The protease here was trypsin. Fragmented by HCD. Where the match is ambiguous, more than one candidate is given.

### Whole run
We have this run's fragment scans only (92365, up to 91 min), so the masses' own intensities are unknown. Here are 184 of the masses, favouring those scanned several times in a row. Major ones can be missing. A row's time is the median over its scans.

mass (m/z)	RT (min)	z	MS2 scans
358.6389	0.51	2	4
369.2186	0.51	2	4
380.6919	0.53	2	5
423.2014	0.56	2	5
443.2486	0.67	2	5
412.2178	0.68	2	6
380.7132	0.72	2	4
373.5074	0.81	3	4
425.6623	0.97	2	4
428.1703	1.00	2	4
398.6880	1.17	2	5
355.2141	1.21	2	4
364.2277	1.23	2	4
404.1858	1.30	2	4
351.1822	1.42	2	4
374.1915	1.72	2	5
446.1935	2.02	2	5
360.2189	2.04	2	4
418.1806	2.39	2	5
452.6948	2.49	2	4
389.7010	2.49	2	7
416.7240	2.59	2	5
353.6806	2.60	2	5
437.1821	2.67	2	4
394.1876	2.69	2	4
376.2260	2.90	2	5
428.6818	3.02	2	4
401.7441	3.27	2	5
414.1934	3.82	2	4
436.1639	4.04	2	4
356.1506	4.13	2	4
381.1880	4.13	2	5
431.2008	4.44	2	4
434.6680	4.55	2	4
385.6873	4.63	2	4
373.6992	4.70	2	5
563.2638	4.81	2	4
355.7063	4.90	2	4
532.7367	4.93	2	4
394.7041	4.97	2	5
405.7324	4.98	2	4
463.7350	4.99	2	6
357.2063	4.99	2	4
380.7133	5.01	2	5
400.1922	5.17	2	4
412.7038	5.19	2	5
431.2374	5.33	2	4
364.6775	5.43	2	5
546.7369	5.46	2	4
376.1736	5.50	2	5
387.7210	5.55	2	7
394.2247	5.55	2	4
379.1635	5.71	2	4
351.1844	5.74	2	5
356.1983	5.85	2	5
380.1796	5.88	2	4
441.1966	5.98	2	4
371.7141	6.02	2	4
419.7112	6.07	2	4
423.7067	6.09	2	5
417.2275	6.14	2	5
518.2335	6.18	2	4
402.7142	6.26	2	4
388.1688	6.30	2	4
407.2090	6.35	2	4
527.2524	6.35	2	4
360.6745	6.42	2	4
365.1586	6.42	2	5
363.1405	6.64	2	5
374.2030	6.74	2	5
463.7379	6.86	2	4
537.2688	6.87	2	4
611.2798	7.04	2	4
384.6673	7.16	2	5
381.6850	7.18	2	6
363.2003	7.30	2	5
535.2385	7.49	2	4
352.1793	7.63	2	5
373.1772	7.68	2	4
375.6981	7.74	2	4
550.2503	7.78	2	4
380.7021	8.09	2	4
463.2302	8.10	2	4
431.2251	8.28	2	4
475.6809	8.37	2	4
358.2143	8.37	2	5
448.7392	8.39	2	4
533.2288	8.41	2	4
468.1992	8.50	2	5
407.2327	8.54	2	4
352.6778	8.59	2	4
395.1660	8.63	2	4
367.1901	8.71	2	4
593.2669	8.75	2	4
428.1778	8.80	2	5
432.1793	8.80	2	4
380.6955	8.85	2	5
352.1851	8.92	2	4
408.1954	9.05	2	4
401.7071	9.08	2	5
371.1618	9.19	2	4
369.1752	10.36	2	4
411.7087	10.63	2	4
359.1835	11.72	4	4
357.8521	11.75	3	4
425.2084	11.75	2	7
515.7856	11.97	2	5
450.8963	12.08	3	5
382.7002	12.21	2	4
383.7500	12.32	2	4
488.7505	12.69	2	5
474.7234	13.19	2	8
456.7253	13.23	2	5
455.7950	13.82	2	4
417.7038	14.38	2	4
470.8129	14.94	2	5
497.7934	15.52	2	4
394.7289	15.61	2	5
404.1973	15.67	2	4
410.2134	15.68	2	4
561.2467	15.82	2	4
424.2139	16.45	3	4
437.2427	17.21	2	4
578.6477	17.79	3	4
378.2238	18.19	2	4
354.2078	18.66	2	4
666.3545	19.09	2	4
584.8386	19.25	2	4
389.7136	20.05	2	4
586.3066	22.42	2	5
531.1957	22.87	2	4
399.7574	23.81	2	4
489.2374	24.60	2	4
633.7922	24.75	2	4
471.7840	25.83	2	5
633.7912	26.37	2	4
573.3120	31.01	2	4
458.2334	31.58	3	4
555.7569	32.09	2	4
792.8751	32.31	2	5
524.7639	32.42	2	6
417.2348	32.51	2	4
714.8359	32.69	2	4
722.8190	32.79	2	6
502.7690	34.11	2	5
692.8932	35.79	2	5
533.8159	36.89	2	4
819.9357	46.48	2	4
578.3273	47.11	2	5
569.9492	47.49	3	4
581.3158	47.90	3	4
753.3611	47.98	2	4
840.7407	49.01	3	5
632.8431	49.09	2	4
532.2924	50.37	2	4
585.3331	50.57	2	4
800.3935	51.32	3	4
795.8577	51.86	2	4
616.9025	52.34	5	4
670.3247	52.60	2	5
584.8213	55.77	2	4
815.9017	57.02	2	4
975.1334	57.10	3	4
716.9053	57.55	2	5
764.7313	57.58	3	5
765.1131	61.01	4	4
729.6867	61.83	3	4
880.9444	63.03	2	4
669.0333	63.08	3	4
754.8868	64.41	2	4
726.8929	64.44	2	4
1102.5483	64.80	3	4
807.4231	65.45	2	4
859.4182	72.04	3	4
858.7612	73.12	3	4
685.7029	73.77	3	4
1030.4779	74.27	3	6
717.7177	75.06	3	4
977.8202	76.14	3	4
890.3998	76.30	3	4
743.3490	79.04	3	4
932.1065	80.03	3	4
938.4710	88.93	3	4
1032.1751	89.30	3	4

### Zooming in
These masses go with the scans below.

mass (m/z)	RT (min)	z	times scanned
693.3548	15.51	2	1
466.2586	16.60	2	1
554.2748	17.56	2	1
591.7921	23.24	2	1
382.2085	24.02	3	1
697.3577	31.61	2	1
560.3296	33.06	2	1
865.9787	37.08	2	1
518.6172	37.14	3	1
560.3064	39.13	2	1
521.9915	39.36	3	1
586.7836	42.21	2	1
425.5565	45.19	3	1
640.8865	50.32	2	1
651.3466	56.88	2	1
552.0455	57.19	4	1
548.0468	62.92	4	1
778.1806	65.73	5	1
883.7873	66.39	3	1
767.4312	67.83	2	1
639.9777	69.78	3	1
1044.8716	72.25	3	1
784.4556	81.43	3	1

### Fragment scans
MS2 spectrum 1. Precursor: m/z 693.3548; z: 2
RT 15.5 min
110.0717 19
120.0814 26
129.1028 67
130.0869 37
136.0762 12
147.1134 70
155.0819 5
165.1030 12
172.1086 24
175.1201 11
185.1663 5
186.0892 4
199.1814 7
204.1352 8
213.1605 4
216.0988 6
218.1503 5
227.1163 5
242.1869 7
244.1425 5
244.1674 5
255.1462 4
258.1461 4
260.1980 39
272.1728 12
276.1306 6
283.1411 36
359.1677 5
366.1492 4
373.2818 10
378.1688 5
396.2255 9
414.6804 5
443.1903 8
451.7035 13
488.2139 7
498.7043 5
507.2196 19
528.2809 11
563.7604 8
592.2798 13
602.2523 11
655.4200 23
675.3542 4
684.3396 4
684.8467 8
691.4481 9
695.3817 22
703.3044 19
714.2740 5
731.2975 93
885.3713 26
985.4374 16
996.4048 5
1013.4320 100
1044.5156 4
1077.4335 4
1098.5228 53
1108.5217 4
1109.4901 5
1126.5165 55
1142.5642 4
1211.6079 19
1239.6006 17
Likeliest peptide: SRDENEPGQIIK (0.99)
Ions assigned: 129.1028 = y1-H2O | 130.0869 = y1-NH3 | 147.1134 = y1 | 155.0819 = int. PG | 186.0892 = int. GQ | 227.1163 = b2-NH3 | 242.1869 = y2-H2O | 244.1425 = b2 | 260.1980 = y2 | 283.1411 = int. PGQ | 359.1677 = b3 | 366.1492 = b6^2+ | 373.2818 = y3 | 396.2255 = int. PGQI | 414.6804 = b7^2+ | 443.1903 = b8^2+ | 488.2139 = b4 | 498.7043 = b9-NH3^2+ | 507.2196 = b9^2+ | 563.7604 = b10^2+ | 602.2523 = b5 | 655.4200 = y6 | 684.8467 = precursor-NH3^2+ | 703.3044 = a6 | 714.2740 = b6-NH3 | 731.2975 = b6 | 885.3713 = b8 | 985.4374 = a9 | 996.4048 = b9-NH3 | 1013.4320 = b9 | 1098.5228 = a10 | 1109.4901 = b10-NH3 | 1126.5165 = b10 | 1142.5642 = y10 | 1211.6079 = a11 | 1239.6006 = b11

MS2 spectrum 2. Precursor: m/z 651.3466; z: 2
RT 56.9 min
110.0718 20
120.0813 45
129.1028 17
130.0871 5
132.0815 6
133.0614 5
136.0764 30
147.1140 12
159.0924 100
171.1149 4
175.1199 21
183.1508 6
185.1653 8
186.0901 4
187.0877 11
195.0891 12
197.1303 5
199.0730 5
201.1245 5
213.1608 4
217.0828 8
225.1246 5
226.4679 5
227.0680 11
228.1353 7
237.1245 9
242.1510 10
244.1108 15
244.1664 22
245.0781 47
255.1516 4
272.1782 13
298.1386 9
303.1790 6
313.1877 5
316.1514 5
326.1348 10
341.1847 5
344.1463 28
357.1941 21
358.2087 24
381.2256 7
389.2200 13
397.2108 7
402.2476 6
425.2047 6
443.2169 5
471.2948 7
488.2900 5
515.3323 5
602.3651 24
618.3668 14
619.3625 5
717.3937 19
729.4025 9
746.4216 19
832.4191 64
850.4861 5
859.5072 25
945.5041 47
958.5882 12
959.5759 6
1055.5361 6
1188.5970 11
Likeliest peptide: LGWIDDSLVQR (0.99)
Ions assigned: 159.0924 = imm(W) | 171.1149 = b2 | 175.1199 = y1 | 298.1386 = int. DSL-H2O | 303.1790 = y2 | 316.1514 = int. DSL | 344.1463 = int. IDD | 357.1941 = b3 | 402.2476 = y3 | 515.3323 = y4 | 602.3651 = y5 | 717.3937 = y6 | 832.4191 = y7 | 945.5041 = y8 | 1188.5970 = y10

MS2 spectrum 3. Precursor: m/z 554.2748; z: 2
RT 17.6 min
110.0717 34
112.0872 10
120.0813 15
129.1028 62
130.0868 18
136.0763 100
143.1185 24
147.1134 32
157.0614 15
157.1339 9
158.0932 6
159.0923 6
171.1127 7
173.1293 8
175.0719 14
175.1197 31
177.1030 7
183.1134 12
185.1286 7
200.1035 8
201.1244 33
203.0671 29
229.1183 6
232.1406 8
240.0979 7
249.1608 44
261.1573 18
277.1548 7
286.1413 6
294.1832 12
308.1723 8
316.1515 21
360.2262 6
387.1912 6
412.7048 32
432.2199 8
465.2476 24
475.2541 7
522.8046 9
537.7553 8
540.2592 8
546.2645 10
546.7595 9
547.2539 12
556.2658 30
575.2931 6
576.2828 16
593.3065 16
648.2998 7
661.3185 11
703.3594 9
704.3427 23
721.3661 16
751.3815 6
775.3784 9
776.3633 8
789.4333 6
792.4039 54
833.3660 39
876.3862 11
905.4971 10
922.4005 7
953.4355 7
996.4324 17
Likeliest peptide: SDIAQQGNFK (0.99)
Ions assigned: 120.0813 = imm(F) | 129.1028 = y1-H2O | 130.0868 = y1-NH3 | 147.1134 = y1 | 175.0719 = a2 | 203.0671 = b2 | 277.1548 = y2-NH3 | 294.1832 = y2 | 316.1515 = b3 | 387.1912 = b4 | 465.2476 = y4 | 576.2828 = y5-NH3 | 593.3065 = y5 | 704.3427 = y6-NH3 | 721.3661 = y6 | 775.3784 = y7-NH3 | 792.4039 = y7

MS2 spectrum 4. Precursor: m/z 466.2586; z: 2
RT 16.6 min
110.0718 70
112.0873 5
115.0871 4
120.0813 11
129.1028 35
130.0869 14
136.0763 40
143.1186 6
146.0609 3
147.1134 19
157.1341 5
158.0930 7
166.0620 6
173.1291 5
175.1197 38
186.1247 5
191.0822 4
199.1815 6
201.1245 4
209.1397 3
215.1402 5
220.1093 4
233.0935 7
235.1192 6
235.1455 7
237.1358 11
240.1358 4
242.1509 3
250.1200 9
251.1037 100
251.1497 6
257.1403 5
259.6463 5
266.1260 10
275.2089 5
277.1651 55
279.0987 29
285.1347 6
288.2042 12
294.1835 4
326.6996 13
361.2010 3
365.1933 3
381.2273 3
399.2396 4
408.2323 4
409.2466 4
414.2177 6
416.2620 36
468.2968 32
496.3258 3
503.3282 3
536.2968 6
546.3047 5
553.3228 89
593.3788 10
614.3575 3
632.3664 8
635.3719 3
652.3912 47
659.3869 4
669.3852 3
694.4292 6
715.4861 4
Likeliest peptide: (ac)-GSLEVEKK (0.90)
Ions assigned: 129.1028 = y1-H2O | 130.0869 = y1-NH3 | 147.1134 = y1 | 275.2089 = y2 | 408.2323 = y7-NH3^2+ | 503.3282 = y4 | 614.3575 = y5-H2O | 632.3664 = y5

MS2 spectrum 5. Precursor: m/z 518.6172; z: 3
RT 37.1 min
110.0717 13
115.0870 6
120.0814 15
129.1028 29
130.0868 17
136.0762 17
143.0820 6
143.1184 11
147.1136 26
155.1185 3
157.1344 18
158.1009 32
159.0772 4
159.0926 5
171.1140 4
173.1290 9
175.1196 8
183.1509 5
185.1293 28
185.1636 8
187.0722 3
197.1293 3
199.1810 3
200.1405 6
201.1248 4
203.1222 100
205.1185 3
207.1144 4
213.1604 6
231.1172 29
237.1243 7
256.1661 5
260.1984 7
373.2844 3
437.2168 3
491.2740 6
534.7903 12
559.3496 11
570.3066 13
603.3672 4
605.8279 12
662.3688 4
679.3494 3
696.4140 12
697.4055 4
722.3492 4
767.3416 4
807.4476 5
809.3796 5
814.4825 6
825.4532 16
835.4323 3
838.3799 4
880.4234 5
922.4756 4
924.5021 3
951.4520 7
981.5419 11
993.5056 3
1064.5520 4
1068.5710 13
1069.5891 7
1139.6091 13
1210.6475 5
Likeliest peptide: MVLAASGVEHGELLK (0.99)
Ions assigned: 110.0717 = imm(H) | 115.0870 = int. AA-CO | 129.1028 = y1-H2O | 130.0868 = y1-NH3 | 143.0820 = int. AA | 147.1136 = y1 | 157.1344 = int. LA-CO | 159.0772 = int. AS | 185.1293 = int. LA | 185.1636 = int. VL-CO | 187.0722 = int. GE | 203.1222 = a2 | 213.1604 = int. VL | 231.1172 = b2 | 256.1661 = int. LAA | 260.1984 = y2 | 373.2844 = y3 | 437.2168 = int. HGEL | 491.2740 = y9^2+ | 534.7903 = y10^2+ | 559.3496 = y5 | 570.3066 = y11^2+ | 605.8279 = y12^2+ | 662.3688 = y13^2+ | 696.4140 = y6 | 807.4476 = y7-H2O | 825.4532 = y7 | 981.5419 = y9 | 1068.5710 = y10 | 1139.6091 = y11 | 1210.6475 = y12

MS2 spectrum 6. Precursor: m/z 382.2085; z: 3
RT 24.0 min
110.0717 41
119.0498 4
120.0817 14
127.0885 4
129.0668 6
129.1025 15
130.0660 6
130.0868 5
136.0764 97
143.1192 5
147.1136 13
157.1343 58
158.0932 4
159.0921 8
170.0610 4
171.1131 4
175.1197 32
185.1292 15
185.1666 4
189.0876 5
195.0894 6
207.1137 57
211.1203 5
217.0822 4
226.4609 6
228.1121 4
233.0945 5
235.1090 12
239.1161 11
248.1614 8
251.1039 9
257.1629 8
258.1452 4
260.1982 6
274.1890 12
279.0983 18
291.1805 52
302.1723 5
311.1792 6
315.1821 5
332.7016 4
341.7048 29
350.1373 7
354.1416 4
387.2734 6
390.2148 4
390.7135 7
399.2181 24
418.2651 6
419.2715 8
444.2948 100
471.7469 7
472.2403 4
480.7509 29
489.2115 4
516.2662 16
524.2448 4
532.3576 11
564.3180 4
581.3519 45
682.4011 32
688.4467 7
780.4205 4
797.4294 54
Likeliest peptide: LAYDTHGIVR (0.99)
Ions assigned: 110.0717 = imm(H) | 136.0764 = imm(Y) | 143.1192 = int. GI-CO | 157.1343 = a2 | 158.0932 = y1-NH3 | 171.1131 = int. GI | 175.1197 = y1 | 185.1292 = b2 | 189.0876 = int. DT-CO | 195.0894 = int. HG | 207.1137 = int. AY-CO | 211.1203 = int. TH-CO | 217.0822 = int. DT | 235.1090 = int. AY | 239.1161 = int. TH | 251.1039 = int. YD-CO | 257.1629 = y2-NH3 | 274.1890 = y2 | 279.0983 = int. YD | 291.1805 = y5^2+ | 332.7016 = y6-H2O^2+ | 341.7048 = y6^2+ | 350.1373 = int. AYD | 354.1416 = int. DTH | 387.2734 = y3 | 390.2148 = y7-H2O^2+ | 399.2181 = y7^2+ | 444.2948 = y4 | 471.7469 = y8-H2O^2+ | 472.2403 = y8-NH3^2+ | 480.7509 = y8^2+ | 516.2662 = y9^2+ | 581.3519 = y5 | 682.4011 = y6 | 797.4294 = y7

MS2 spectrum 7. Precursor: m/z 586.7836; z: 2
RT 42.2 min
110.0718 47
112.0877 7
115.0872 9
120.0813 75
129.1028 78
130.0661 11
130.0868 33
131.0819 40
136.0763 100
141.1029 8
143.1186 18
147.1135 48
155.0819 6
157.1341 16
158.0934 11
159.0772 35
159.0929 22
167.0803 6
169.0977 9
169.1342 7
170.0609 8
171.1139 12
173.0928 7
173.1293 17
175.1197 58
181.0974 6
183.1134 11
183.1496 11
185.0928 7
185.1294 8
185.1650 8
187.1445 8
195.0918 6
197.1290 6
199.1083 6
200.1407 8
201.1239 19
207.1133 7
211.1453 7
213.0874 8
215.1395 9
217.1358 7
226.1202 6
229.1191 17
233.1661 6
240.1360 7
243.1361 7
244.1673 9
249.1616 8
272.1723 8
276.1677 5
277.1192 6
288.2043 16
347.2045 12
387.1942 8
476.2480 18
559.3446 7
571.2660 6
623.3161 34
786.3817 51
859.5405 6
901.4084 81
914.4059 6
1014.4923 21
Likeliest peptide: SAIDYFEATR (0.99)
Ions assigned: 112.0877 = imm(R-NH3) | 120.0813 = imm(F) | 131.0819 = a2 | 136.0763 = imm(Y) | 155.0819 = int. AT-H2O | 157.1341 = int. AI-CO | 158.0934 = y1-NH3 | 159.0772 = b2 | 173.0928 = int. AT | 175.1197 = y1 | 185.1294 = int. AI | 201.1239 = int. ID-CO | 229.1191 = int. ID | 244.1673 = a3 | 276.1677 = y2 | 277.1192 = int. FE | 347.2045 = y3 | 476.2480 = y4 | 623.3161 = y5 | 786.3817 = y6 | 901.4084 = y7 | 1014.4923 = y8

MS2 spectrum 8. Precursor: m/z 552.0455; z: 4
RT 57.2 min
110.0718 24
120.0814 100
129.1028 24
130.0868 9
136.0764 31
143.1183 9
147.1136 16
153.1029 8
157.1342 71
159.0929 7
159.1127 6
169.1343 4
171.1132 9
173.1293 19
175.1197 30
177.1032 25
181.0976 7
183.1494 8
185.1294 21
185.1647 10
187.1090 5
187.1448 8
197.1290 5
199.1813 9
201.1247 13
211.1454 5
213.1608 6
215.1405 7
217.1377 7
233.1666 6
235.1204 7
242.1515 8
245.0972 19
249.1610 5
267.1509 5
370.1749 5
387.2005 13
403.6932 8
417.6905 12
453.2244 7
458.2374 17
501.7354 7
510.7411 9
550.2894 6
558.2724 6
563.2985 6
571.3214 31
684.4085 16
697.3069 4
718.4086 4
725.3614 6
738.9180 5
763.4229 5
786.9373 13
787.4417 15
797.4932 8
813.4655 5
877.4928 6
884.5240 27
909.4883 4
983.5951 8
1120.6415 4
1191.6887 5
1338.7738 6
Likeliest peptide: ALGFPM(ox)PHFAHVSLILAPDR (0.99)
Ions assigned: 110.0718 = imm(H) | 120.0814 = imm(F) | 143.1183 = int. LG-CO | 157.1342 = a2 | 159.1127 = int. VS-CO | 171.1132 = int. LG | 173.1293 = int. SL-CO | 175.1197 = y1 | 185.1294 = b2 | 187.1090 = int. VS | 201.1247 = int. SL | 235.1204 = int. PH | 242.1515 = b3 | 245.0972 = int. PM(ox) | 370.1749 = y3-NH3 | 387.2005 = y3 | 453.2244 = int. PHFA | 458.2374 = y4 | 571.3214 = y5 | 684.4085 = y6 | 786.9373 = y14^2+ | 787.4417 = y14^2+ M+1 | 797.4932 = y7 | 884.5240 = y8 | 983.5951 = y9 | 1120.6415 = y10 | 1191.6887 = y11 | 1338.7738 = y12

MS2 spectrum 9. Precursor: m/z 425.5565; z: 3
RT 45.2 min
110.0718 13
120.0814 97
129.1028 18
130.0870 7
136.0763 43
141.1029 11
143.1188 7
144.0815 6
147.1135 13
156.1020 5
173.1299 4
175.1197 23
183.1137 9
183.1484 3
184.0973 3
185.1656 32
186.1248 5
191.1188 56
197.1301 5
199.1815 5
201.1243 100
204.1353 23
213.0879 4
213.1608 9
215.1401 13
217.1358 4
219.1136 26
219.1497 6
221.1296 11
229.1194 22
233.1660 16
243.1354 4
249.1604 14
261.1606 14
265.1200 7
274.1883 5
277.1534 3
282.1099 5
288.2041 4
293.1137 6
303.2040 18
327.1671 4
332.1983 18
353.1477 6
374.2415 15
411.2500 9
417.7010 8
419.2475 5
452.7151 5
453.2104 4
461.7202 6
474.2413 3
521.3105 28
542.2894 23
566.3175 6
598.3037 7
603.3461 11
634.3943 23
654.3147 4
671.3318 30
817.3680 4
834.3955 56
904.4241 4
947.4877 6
Likeliest peptide: DLVIYEMHVR (0.99)
Ions assigned: 110.0718 = imm(H) | 136.0763 = imm(Y) | 175.1197 = y1 | 201.1243 = a2 | 229.1194 = b2 | 274.1883 = y2 | 327.1671 = y5-H2O^2+ | 411.2500 = y3 | 417.7010 = y6^2+ | 474.2413 = y7^2+ | 542.2894 = y4 | 671.3318 = y5 | 817.3680 = y6-NH3 | 834.3955 = y6 | 947.4877 = y7

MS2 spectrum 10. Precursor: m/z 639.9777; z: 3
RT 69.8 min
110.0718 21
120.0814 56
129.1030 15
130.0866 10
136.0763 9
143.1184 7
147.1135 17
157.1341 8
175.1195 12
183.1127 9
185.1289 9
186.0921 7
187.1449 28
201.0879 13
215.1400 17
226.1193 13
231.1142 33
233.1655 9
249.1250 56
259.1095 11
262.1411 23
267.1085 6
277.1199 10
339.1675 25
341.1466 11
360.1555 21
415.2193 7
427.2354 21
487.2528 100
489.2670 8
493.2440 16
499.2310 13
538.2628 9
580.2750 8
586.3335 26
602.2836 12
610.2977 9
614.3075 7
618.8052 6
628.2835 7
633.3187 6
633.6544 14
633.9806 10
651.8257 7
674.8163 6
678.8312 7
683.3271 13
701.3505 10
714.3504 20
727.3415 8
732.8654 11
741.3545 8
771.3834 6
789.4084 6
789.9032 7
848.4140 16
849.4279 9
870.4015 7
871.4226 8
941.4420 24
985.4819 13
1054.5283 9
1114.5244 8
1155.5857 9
Likeliest peptide: EFTLAEIEHFVDPQDK (0.99)
Ions assigned: 110.0718 = imm(H) | 120.0814 = imm(F) | 129.1030 = y1-H2O | 130.0866 = y1-NH3 | 147.1135 = y1 | 157.1341 = int. LA-CO | 185.1289 = int. LA | 187.1449 = int. TL-CO | 201.0879 = int. AE | 215.1400 = int. TL | 226.1193 = int. PQ | 249.1250 = a2 | 259.1095 = b2-H2O | 262.1411 = y2 | 267.1085 = int. EH | 277.1199 = b2 | 341.1466 = int. DPQ | 360.1555 = b3-H2O | 415.2193 = int. TLAE | 487.2528 = y4 | 493.2440 = y8^2+ | 499.2310 = int. HFVD | 602.2836 = y5 | 614.3075 = y10^2+ | 633.9806 = precursor-H2O^3+ | 678.8312 = y11^2+ | 701.3505 = y6 | 714.3504 = y12^2+ | 848.4140 = y7 | 985.4819 = y8 | 1114.5244 = y9

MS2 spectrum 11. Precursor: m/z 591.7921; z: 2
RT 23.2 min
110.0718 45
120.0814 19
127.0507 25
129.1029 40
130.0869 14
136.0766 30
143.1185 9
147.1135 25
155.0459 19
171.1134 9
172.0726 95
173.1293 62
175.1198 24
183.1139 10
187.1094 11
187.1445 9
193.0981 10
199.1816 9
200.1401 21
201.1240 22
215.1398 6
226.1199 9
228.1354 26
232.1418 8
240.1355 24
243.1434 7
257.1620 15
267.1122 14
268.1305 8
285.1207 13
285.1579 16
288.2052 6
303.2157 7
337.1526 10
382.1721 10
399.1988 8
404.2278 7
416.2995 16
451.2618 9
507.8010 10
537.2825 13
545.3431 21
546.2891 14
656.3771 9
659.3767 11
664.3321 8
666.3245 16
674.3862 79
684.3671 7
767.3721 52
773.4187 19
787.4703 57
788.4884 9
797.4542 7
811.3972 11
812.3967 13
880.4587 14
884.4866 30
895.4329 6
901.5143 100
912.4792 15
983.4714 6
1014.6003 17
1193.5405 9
Likeliest peptide: GGSTITEFQSR (0.90)
Ions assigned: 120.0814 = imm(F) | 175.1198 = y1 | 285.1207 = b4-H2O | 537.2825 = y4 | 666.3245 = y5 | 767.3721 = y6 | 880.4587 = y7

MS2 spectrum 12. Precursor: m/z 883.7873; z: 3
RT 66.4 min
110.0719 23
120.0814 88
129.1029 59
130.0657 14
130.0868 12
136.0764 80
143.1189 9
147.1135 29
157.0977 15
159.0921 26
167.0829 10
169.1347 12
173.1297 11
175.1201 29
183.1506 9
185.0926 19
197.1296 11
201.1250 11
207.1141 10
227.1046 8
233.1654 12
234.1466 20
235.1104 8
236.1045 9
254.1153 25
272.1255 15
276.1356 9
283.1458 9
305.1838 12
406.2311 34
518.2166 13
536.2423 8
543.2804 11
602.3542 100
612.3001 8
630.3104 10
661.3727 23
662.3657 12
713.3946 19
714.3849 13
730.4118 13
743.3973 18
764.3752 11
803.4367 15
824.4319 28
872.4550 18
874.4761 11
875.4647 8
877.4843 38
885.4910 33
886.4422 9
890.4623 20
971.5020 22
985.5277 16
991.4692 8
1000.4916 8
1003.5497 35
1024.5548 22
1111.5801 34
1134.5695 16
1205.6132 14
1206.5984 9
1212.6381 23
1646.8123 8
Likeliest peptide: FLKEDGISIPSSYTSFFQPVTASK (0.99)
Ions assigned: 120.0814 = imm(F) | 129.1029 = y1-H2O | 130.0868 = y1-NH3 | 136.0764 = imm(Y) | 147.1135 = y1 | 157.0977 = int. PS-CO | 167.0829 = int. PS-H2O | 169.1347 = int. PV-CO | 173.1297 = int. IS-CO | 185.0926 = int. PS | 197.1296 = int. PV | 201.1250 = int. IS | 207.1141 = int. SF-CO | 233.1654 = a2 | 234.1466 = y2 | 235.1104 = int. SF | 254.1153 = int. PSS-H2O | 272.1255 = int. PSS | 276.1356 = int. FQ | 305.1838 = y3 | 406.2311 = y4 | 602.3542 = y6 | 713.3946 = y7-NH3 | 730.4118 = y7 | 803.4367 = b7 | 872.4550 = b8-H2O | 877.4843 = y8 | 890.4623 = b8 | 971.5020 = y18-H2O^2+ | 985.5277 = b9-H2O | 1003.5497 = b9 | 1024.5548 = y9 | 1111.5801 = y10 | 1212.6381 = y11 | 1646.8123 = y15

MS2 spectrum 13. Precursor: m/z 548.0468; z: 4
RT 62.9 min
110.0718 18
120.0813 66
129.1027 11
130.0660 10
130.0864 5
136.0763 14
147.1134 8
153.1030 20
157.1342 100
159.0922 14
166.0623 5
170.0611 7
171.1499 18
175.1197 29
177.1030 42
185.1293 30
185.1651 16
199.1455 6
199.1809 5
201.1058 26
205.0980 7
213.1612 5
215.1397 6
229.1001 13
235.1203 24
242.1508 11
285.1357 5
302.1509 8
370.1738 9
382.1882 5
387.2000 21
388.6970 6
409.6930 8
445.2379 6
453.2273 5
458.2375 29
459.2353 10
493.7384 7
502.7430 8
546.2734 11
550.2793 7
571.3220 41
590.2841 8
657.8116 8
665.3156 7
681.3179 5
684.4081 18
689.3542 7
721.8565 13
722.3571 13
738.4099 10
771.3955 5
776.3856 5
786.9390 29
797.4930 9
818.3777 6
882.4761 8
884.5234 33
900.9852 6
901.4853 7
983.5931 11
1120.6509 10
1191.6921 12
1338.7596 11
Compared with scan 8, this peptide measures about 15.99 Da lighter. Shared peaks include that scan's y6, y7, y8, y9, y10, y11, y12 and y14^2+.
Likeliest peptide: ALGFPMPHFAHVSLILAPDR (0.99)
Ions assigned: 110.0718 = imm(H) | 120.0813 = imm(F) | 157.1342 = a2 | 175.1197 = y1 | 177.1030 = int. GF-CO | 185.1293 = b2 | 201.1058 = int. PM-CO | 205.0980 = int. GF | 229.1001 = int. PM | 235.1203 = int. PH | 242.1508 = b3 | 285.1357 = int. HF | 302.1509 = int. GFP | 370.1738 = y3-NH3 | 382.1882 = int. PHF | 387.2000 = y3 | 453.2273 = int. PHFA | 458.2375 = y4 | 571.3220 = y5 | 590.2841 = int. PHFAH | 681.3179 = int. PMPHFA | 684.4081 = y6 | 689.3542 = int. PHFAHV | 738.4099 = y13^2+ | 786.9390 = y14^2+ | 797.4930 = y7 | 884.5234 = y8 | 900.9852 = y16^2+ | 901.4853 = y16^2+ M+1 | 983.5931 = y9 | 1120.6509 = y10 | 1191.6921 = y11 | 1338.7596 = y12

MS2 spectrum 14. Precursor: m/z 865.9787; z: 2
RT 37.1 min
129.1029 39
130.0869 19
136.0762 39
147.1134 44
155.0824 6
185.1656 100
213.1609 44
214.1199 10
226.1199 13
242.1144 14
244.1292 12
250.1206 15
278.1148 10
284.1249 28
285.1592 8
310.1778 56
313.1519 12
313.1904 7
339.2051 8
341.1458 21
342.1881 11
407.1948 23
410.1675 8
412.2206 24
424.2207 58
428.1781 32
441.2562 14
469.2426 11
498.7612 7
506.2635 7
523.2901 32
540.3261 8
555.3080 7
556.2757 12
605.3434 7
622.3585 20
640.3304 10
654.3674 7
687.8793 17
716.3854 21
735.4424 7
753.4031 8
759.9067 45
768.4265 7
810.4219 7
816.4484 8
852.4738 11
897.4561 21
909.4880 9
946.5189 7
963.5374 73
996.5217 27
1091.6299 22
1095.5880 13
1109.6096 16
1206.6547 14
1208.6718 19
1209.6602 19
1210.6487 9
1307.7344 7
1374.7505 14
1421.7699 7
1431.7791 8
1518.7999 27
Likeliest peptide: no reliable match

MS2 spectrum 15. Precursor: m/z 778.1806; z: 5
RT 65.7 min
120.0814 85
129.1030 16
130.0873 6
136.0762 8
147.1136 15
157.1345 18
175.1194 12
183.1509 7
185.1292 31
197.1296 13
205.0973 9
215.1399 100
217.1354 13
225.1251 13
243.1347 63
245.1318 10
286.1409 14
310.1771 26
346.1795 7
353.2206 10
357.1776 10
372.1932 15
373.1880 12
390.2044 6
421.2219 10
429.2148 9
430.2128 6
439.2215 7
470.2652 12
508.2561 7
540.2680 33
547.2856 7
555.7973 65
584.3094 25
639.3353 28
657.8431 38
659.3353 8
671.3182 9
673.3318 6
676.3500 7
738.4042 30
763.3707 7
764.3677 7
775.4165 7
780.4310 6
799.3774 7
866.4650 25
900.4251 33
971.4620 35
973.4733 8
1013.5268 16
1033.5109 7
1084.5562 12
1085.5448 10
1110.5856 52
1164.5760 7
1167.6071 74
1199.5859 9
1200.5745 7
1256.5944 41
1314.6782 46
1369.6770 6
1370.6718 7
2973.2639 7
Likeliest peptide: no reliable match

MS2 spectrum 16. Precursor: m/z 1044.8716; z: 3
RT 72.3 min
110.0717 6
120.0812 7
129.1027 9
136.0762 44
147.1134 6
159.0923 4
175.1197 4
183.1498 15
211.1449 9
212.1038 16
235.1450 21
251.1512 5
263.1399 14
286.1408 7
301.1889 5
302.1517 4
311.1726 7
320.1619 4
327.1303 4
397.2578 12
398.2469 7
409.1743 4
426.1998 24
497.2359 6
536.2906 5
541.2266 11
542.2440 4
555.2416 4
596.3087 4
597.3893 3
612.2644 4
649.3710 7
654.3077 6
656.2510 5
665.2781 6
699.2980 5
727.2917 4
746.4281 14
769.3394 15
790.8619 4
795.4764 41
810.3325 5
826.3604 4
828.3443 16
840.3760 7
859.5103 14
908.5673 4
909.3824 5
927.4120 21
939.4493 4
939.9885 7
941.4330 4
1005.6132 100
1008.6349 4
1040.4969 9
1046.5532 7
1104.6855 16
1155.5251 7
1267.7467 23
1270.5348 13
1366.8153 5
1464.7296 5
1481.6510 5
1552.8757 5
Likeliest peptide: VYGSYEEVLDDPNVDAVYVPLPTSLHIK (0.90)
Ions assigned: 110.0717 = imm(H) | 129.1027 = y1-H2O | 136.0762 = imm(Y) | 147.1134 = y1 | 183.1498 = int. PL-CO | 211.1449 = int. PL | 212.1038 = int. PN | 235.1450 = a2 | 251.1512 = int. LH | 263.1399 = b2 | 286.1408 = int. VDA | 302.1517 = b3-H2O | 311.1726 = int. PNV | 320.1619 = b3 | 327.1303 = int. DPN | 397.2578 = y3 | 426.1998 = int. DPNV | 497.2359 = int. PNVDA | 596.3087 = int. PNVDAV | 649.3710 = int. PTSLHI | 699.2980 = b6 | 795.4764 = y7 | 810.3325 = b7-H2O | 828.3443 = b7 | 908.5673 = y8 | 927.4120 = b8 | 1005.6132 = y9 | 1040.4969 = b9 | 1104.6855 = y10 | 1155.5251 = b10 | 1267.7467 = y11 | 1366.8153 = y12 | 1481.6510 = b13 | 1552.8757 = y14

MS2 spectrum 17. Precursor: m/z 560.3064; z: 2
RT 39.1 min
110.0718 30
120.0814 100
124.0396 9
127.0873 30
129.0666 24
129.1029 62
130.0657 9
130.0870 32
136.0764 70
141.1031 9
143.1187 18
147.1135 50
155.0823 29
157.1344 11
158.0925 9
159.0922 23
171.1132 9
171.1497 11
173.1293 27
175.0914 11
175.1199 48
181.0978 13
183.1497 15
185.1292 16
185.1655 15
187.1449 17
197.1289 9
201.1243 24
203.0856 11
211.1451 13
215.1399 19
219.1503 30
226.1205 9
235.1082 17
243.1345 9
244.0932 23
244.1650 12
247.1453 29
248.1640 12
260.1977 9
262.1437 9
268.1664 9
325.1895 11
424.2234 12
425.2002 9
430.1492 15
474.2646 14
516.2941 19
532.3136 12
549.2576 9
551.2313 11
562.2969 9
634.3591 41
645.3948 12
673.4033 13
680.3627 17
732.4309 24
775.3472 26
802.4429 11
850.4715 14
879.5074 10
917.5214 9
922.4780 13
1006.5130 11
Likeliest peptide: LSN(deam)GIPINYK (0.95)
Ions assigned: 129.1029 = y1-H2O | 130.0870 = y1-NH3 | 136.0764 = imm(Y) | 147.1135 = y1 | 173.1293 = a2 | 201.1243 = b2 | 268.1664 = int. GIP | 325.1895 = int. PIN | 424.2234 = y3 | 634.3591 = y5

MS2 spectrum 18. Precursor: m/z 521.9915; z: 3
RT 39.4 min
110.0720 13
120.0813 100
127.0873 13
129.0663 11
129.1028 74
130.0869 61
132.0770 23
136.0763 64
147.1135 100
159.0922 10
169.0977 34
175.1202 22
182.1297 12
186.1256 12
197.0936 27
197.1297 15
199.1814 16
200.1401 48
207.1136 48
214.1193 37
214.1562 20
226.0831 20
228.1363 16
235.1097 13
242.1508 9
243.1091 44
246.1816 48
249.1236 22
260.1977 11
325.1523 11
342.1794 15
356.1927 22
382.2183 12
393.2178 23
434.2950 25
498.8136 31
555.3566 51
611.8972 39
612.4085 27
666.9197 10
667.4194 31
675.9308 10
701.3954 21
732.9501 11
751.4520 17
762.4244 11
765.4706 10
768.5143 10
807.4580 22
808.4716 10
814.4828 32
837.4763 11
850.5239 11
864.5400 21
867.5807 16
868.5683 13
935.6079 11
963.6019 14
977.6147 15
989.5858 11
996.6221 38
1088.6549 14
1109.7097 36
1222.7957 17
Likeliest peptide: VNQLIEVRPGIVVK (0.99)
Ions assigned: 129.1028 = y1-H2O | 130.0869 = y1-NH3 | 147.1135 = y1 | 186.1256 = a2 | 197.0936 = b2-NH3 | 214.1193 = b2 | 214.1562 = int. QL-CO | 242.1508 = int. QL | 243.1091 = int. NQ | 246.1816 = y2 | 325.1523 = b3-NH3 | 342.1794 = b3 | 356.1927 = int. NQL | 434.2950 = y8^2+ | 498.8136 = y9^2+ | 555.3566 = y10^2+ | 611.8972 = y11^2+ | 612.4085 = y6 | 666.9197 = y12-H2O^2+ | 667.4194 = y12-NH3^2+ | 675.9308 = y12^2+ | 732.9501 = y13^2+ | 768.5143 = y7 | 867.5807 = y8 | 996.6221 = y9 | 1109.7097 = y10 | 1222.7957 = y11

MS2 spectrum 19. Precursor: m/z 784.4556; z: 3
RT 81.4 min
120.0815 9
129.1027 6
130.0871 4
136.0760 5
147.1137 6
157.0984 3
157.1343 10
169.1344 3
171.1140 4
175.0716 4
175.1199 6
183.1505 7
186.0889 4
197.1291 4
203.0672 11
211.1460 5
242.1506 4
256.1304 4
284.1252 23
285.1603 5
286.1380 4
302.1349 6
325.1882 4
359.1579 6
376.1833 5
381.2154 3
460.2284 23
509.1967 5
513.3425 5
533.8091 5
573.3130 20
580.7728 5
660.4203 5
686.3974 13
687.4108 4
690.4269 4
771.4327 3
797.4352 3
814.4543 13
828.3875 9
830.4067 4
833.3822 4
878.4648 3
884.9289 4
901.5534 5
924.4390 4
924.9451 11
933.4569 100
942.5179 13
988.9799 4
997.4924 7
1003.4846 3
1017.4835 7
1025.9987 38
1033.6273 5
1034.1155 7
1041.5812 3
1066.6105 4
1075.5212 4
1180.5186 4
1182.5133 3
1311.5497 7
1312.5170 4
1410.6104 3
Likeliest peptide: LGDPVLRPFLQDVIQFGPLVK (0.90)
Ions assigned: 120.0815 = imm(F) | 129.1027 = y1-H2O | 130.0871 = y1-NH3 | 147.1137 = y1 | 171.1140 = b2 | 286.1380 = b3 | 513.3425 = y5 | 660.4203 = y6 | 771.4327 = y7-NH3 | 901.5534 = y8 | 1033.6273 = y18^2+

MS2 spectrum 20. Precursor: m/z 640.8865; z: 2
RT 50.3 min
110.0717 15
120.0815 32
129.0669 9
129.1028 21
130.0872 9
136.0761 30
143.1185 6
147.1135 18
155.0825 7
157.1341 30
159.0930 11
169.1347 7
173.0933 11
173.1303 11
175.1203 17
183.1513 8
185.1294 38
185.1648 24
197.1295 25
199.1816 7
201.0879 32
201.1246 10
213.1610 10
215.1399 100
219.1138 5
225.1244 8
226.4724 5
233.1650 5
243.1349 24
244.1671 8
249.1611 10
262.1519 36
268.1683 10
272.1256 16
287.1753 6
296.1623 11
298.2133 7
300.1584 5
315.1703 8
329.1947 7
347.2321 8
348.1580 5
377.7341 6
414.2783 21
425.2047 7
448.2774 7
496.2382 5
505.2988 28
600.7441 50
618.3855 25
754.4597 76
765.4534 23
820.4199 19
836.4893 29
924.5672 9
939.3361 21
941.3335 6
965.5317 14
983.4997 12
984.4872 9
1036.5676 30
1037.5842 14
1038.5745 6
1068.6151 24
Likeliest peptide: VLGSGIPILQQR (0.50)
Ions assigned: 175.1203 = y1 | 185.1648 = a2 | 213.1610 = b2 | 377.7341 = y6^2+ | 754.4597 = y6 | 924.5672 = y8 | 1068.6151 = y10
Another precursor seems to contribute: EIAEAFLGTTVK (2+), giving 147.1135 = y1 | 243.1349 = b2 | 347.2321 = y3 | 448.2774 = y4 | 505.2988 = y5 | 618.3855 = y6 | 765.4534 = y7 | 836.4893 = y8 | 965.5317 = y9 | 1036.5676 = y10

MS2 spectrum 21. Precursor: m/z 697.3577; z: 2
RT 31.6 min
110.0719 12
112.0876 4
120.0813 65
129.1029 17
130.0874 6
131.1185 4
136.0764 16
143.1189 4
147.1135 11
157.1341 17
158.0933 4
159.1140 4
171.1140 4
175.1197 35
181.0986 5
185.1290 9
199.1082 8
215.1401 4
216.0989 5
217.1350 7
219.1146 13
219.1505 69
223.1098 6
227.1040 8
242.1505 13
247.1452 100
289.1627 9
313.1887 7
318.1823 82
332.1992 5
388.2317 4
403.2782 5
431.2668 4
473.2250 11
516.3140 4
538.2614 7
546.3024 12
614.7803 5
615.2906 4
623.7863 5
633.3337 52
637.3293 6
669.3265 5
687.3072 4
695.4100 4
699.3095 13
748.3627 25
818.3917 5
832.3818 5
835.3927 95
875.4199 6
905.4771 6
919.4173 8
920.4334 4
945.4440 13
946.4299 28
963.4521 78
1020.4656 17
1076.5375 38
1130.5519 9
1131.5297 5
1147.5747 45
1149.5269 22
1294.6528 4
Likeliest peptide: VFALQSDSGTVNR (0.99)
Ions assigned: 112.0876 = imm(R-NH3) | 120.0813 = imm(F) | 157.1341 = int. AL-CO | 158.0933 = y1-NH3 | 175.1197 = y1 | 185.1290 = int. AL | 216.0989 = int. QS | 219.1146 = int. FA | 219.1505 = a2 | 242.1505 = int. LQ | 247.1452 = b2 | 289.1627 = y2 | 313.1887 = int. ALQ | 318.1823 = b3 | 332.1992 = int. FAL | 388.2317 = y3 | 431.2668 = b4 | 473.2250 = y9-H2O^2+ | 546.3024 = y5 | 633.3337 = y6 | 748.3627 = y7 | 835.3927 = y8 | 945.4440 = y9-H2O | 946.4299 = y9-NH3 | 963.4521 = y9 | 1076.5375 = y10 | 1130.5519 = y11-NH3 | 1147.5747 = y11 | 1294.6528 = y12

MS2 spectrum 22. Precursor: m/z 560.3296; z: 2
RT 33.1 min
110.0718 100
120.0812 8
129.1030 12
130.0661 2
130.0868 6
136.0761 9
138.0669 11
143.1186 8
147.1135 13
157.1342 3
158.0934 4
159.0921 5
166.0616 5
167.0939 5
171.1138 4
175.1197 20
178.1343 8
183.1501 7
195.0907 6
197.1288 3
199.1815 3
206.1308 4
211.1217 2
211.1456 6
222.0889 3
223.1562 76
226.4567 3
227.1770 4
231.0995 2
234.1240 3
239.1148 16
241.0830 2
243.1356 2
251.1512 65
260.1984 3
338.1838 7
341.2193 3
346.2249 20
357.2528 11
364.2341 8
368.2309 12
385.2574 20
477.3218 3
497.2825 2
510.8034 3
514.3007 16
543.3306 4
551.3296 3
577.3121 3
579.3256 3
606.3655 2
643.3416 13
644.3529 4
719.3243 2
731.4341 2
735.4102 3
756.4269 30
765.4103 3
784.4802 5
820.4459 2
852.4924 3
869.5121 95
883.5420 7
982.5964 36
Likeliest peptide: HLLLEEPIR (0.99)
Ions assigned: 110.0718 = imm(H) | 158.0934 = y1-NH3 | 175.1197 = y1 | 183.1501 = int. PI-CO | 199.1815 = int. LL-CO | 211.1456 = int. PI | 223.1562 = a2 | 227.1770 = int. LL | 243.1356 = int. LE | 251.1512 = b2 | 346.2249 = b3-H2O | 364.2341 = b3 | 368.2309 = y3-NH3 | 385.2574 = y3 | 477.3218 = b4 | 514.3007 = y4 | 551.3296 = precursor-H2O^2+ | 606.3655 = b5 | 643.3416 = y5 | 735.4102 = b6 | 756.4269 = y6 | 852.4924 = y7-NH3 | 869.5121 = y7 | 982.5964 = y8

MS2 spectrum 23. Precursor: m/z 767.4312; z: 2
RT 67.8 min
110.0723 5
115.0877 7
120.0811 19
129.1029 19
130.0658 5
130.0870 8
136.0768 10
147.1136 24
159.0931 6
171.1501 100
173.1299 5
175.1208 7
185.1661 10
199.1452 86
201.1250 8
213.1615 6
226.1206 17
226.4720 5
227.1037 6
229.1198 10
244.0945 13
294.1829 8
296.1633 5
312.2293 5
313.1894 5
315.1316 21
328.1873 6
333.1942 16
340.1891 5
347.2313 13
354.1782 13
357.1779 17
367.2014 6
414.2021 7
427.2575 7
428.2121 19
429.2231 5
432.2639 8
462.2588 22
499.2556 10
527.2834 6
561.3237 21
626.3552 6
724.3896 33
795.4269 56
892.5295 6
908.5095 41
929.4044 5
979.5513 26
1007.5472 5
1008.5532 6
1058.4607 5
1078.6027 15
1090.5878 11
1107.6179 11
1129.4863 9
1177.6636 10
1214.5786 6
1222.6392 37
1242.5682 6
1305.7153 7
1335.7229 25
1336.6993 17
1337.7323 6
Likeliest peptide: VVIDQAIAYVDSLK (0.99)
Ions assigned: 129.1029 = y1-H2O | 130.0870 = y1-NH3 | 136.0768 = imm(Y) | 147.1136 = y1 | 171.1501 = a2 | 173.1299 = int. SL-CO | 185.1661 = int. VI-CO | 199.1452 = b2 | 201.1250 = int. SL | 213.1615 = int. VI | 229.1198 = int. ID | 244.0945 = int. DQ | 312.2293 = b3 | 313.1894 = int. QAI | 315.1316 = int. DQA | 328.1873 = int. VID | 347.2313 = y3 | 357.1779 = int. IDQ | 427.2575 = b4 | 462.2588 = y4 | 561.3237 = y5 | 626.3552 = b6 | 724.3896 = y6 | 795.4269 = y7 | 908.5095 = y8 | 979.5513 = y9 | 1090.5878 = y10-NH3 | 1107.6179 = y10 | 1222.6392 = y11 | 1335.7229 = y12

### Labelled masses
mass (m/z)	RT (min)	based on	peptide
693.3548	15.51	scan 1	SRDENEPGQIIK
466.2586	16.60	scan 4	(ac)-GSLEVEKK
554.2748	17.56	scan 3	SDIAQQGNFK
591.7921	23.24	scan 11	GGSTITEFQSR
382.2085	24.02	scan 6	LAYDTHGIVR
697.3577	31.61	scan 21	VFALQSDSGTVNR
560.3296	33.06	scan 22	HLLLEEPIR
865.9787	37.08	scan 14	unknown
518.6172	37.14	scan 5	MVLAASGVEHGELLK
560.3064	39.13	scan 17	LSN(deam)GIPINYK
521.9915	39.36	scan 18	VNQLIEVRPGIVVK
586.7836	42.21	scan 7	SAIDYFEATR
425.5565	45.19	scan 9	DLVIYEMHVR
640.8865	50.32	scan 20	VLGSGIPILQQR (uncertain)
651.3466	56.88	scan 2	LGWIDDSLVQR
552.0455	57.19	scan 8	ALGFPM(ox)PHFAHVSLILAPDR
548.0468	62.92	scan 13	ALGFPMPHFAHVSLILAPDR
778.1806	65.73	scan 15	unknown
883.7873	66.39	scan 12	FLKEDGISIPSSYTSFFQPVTASK
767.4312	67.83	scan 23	VVIDQAIAYVDSLK
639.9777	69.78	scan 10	EFTLAEIEHFVDPQDK
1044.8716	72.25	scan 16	VYGSYEEVLDDPNVDAVYVPLPTSLHIK
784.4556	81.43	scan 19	LGDPVLRPFLQDVIQFGPLVK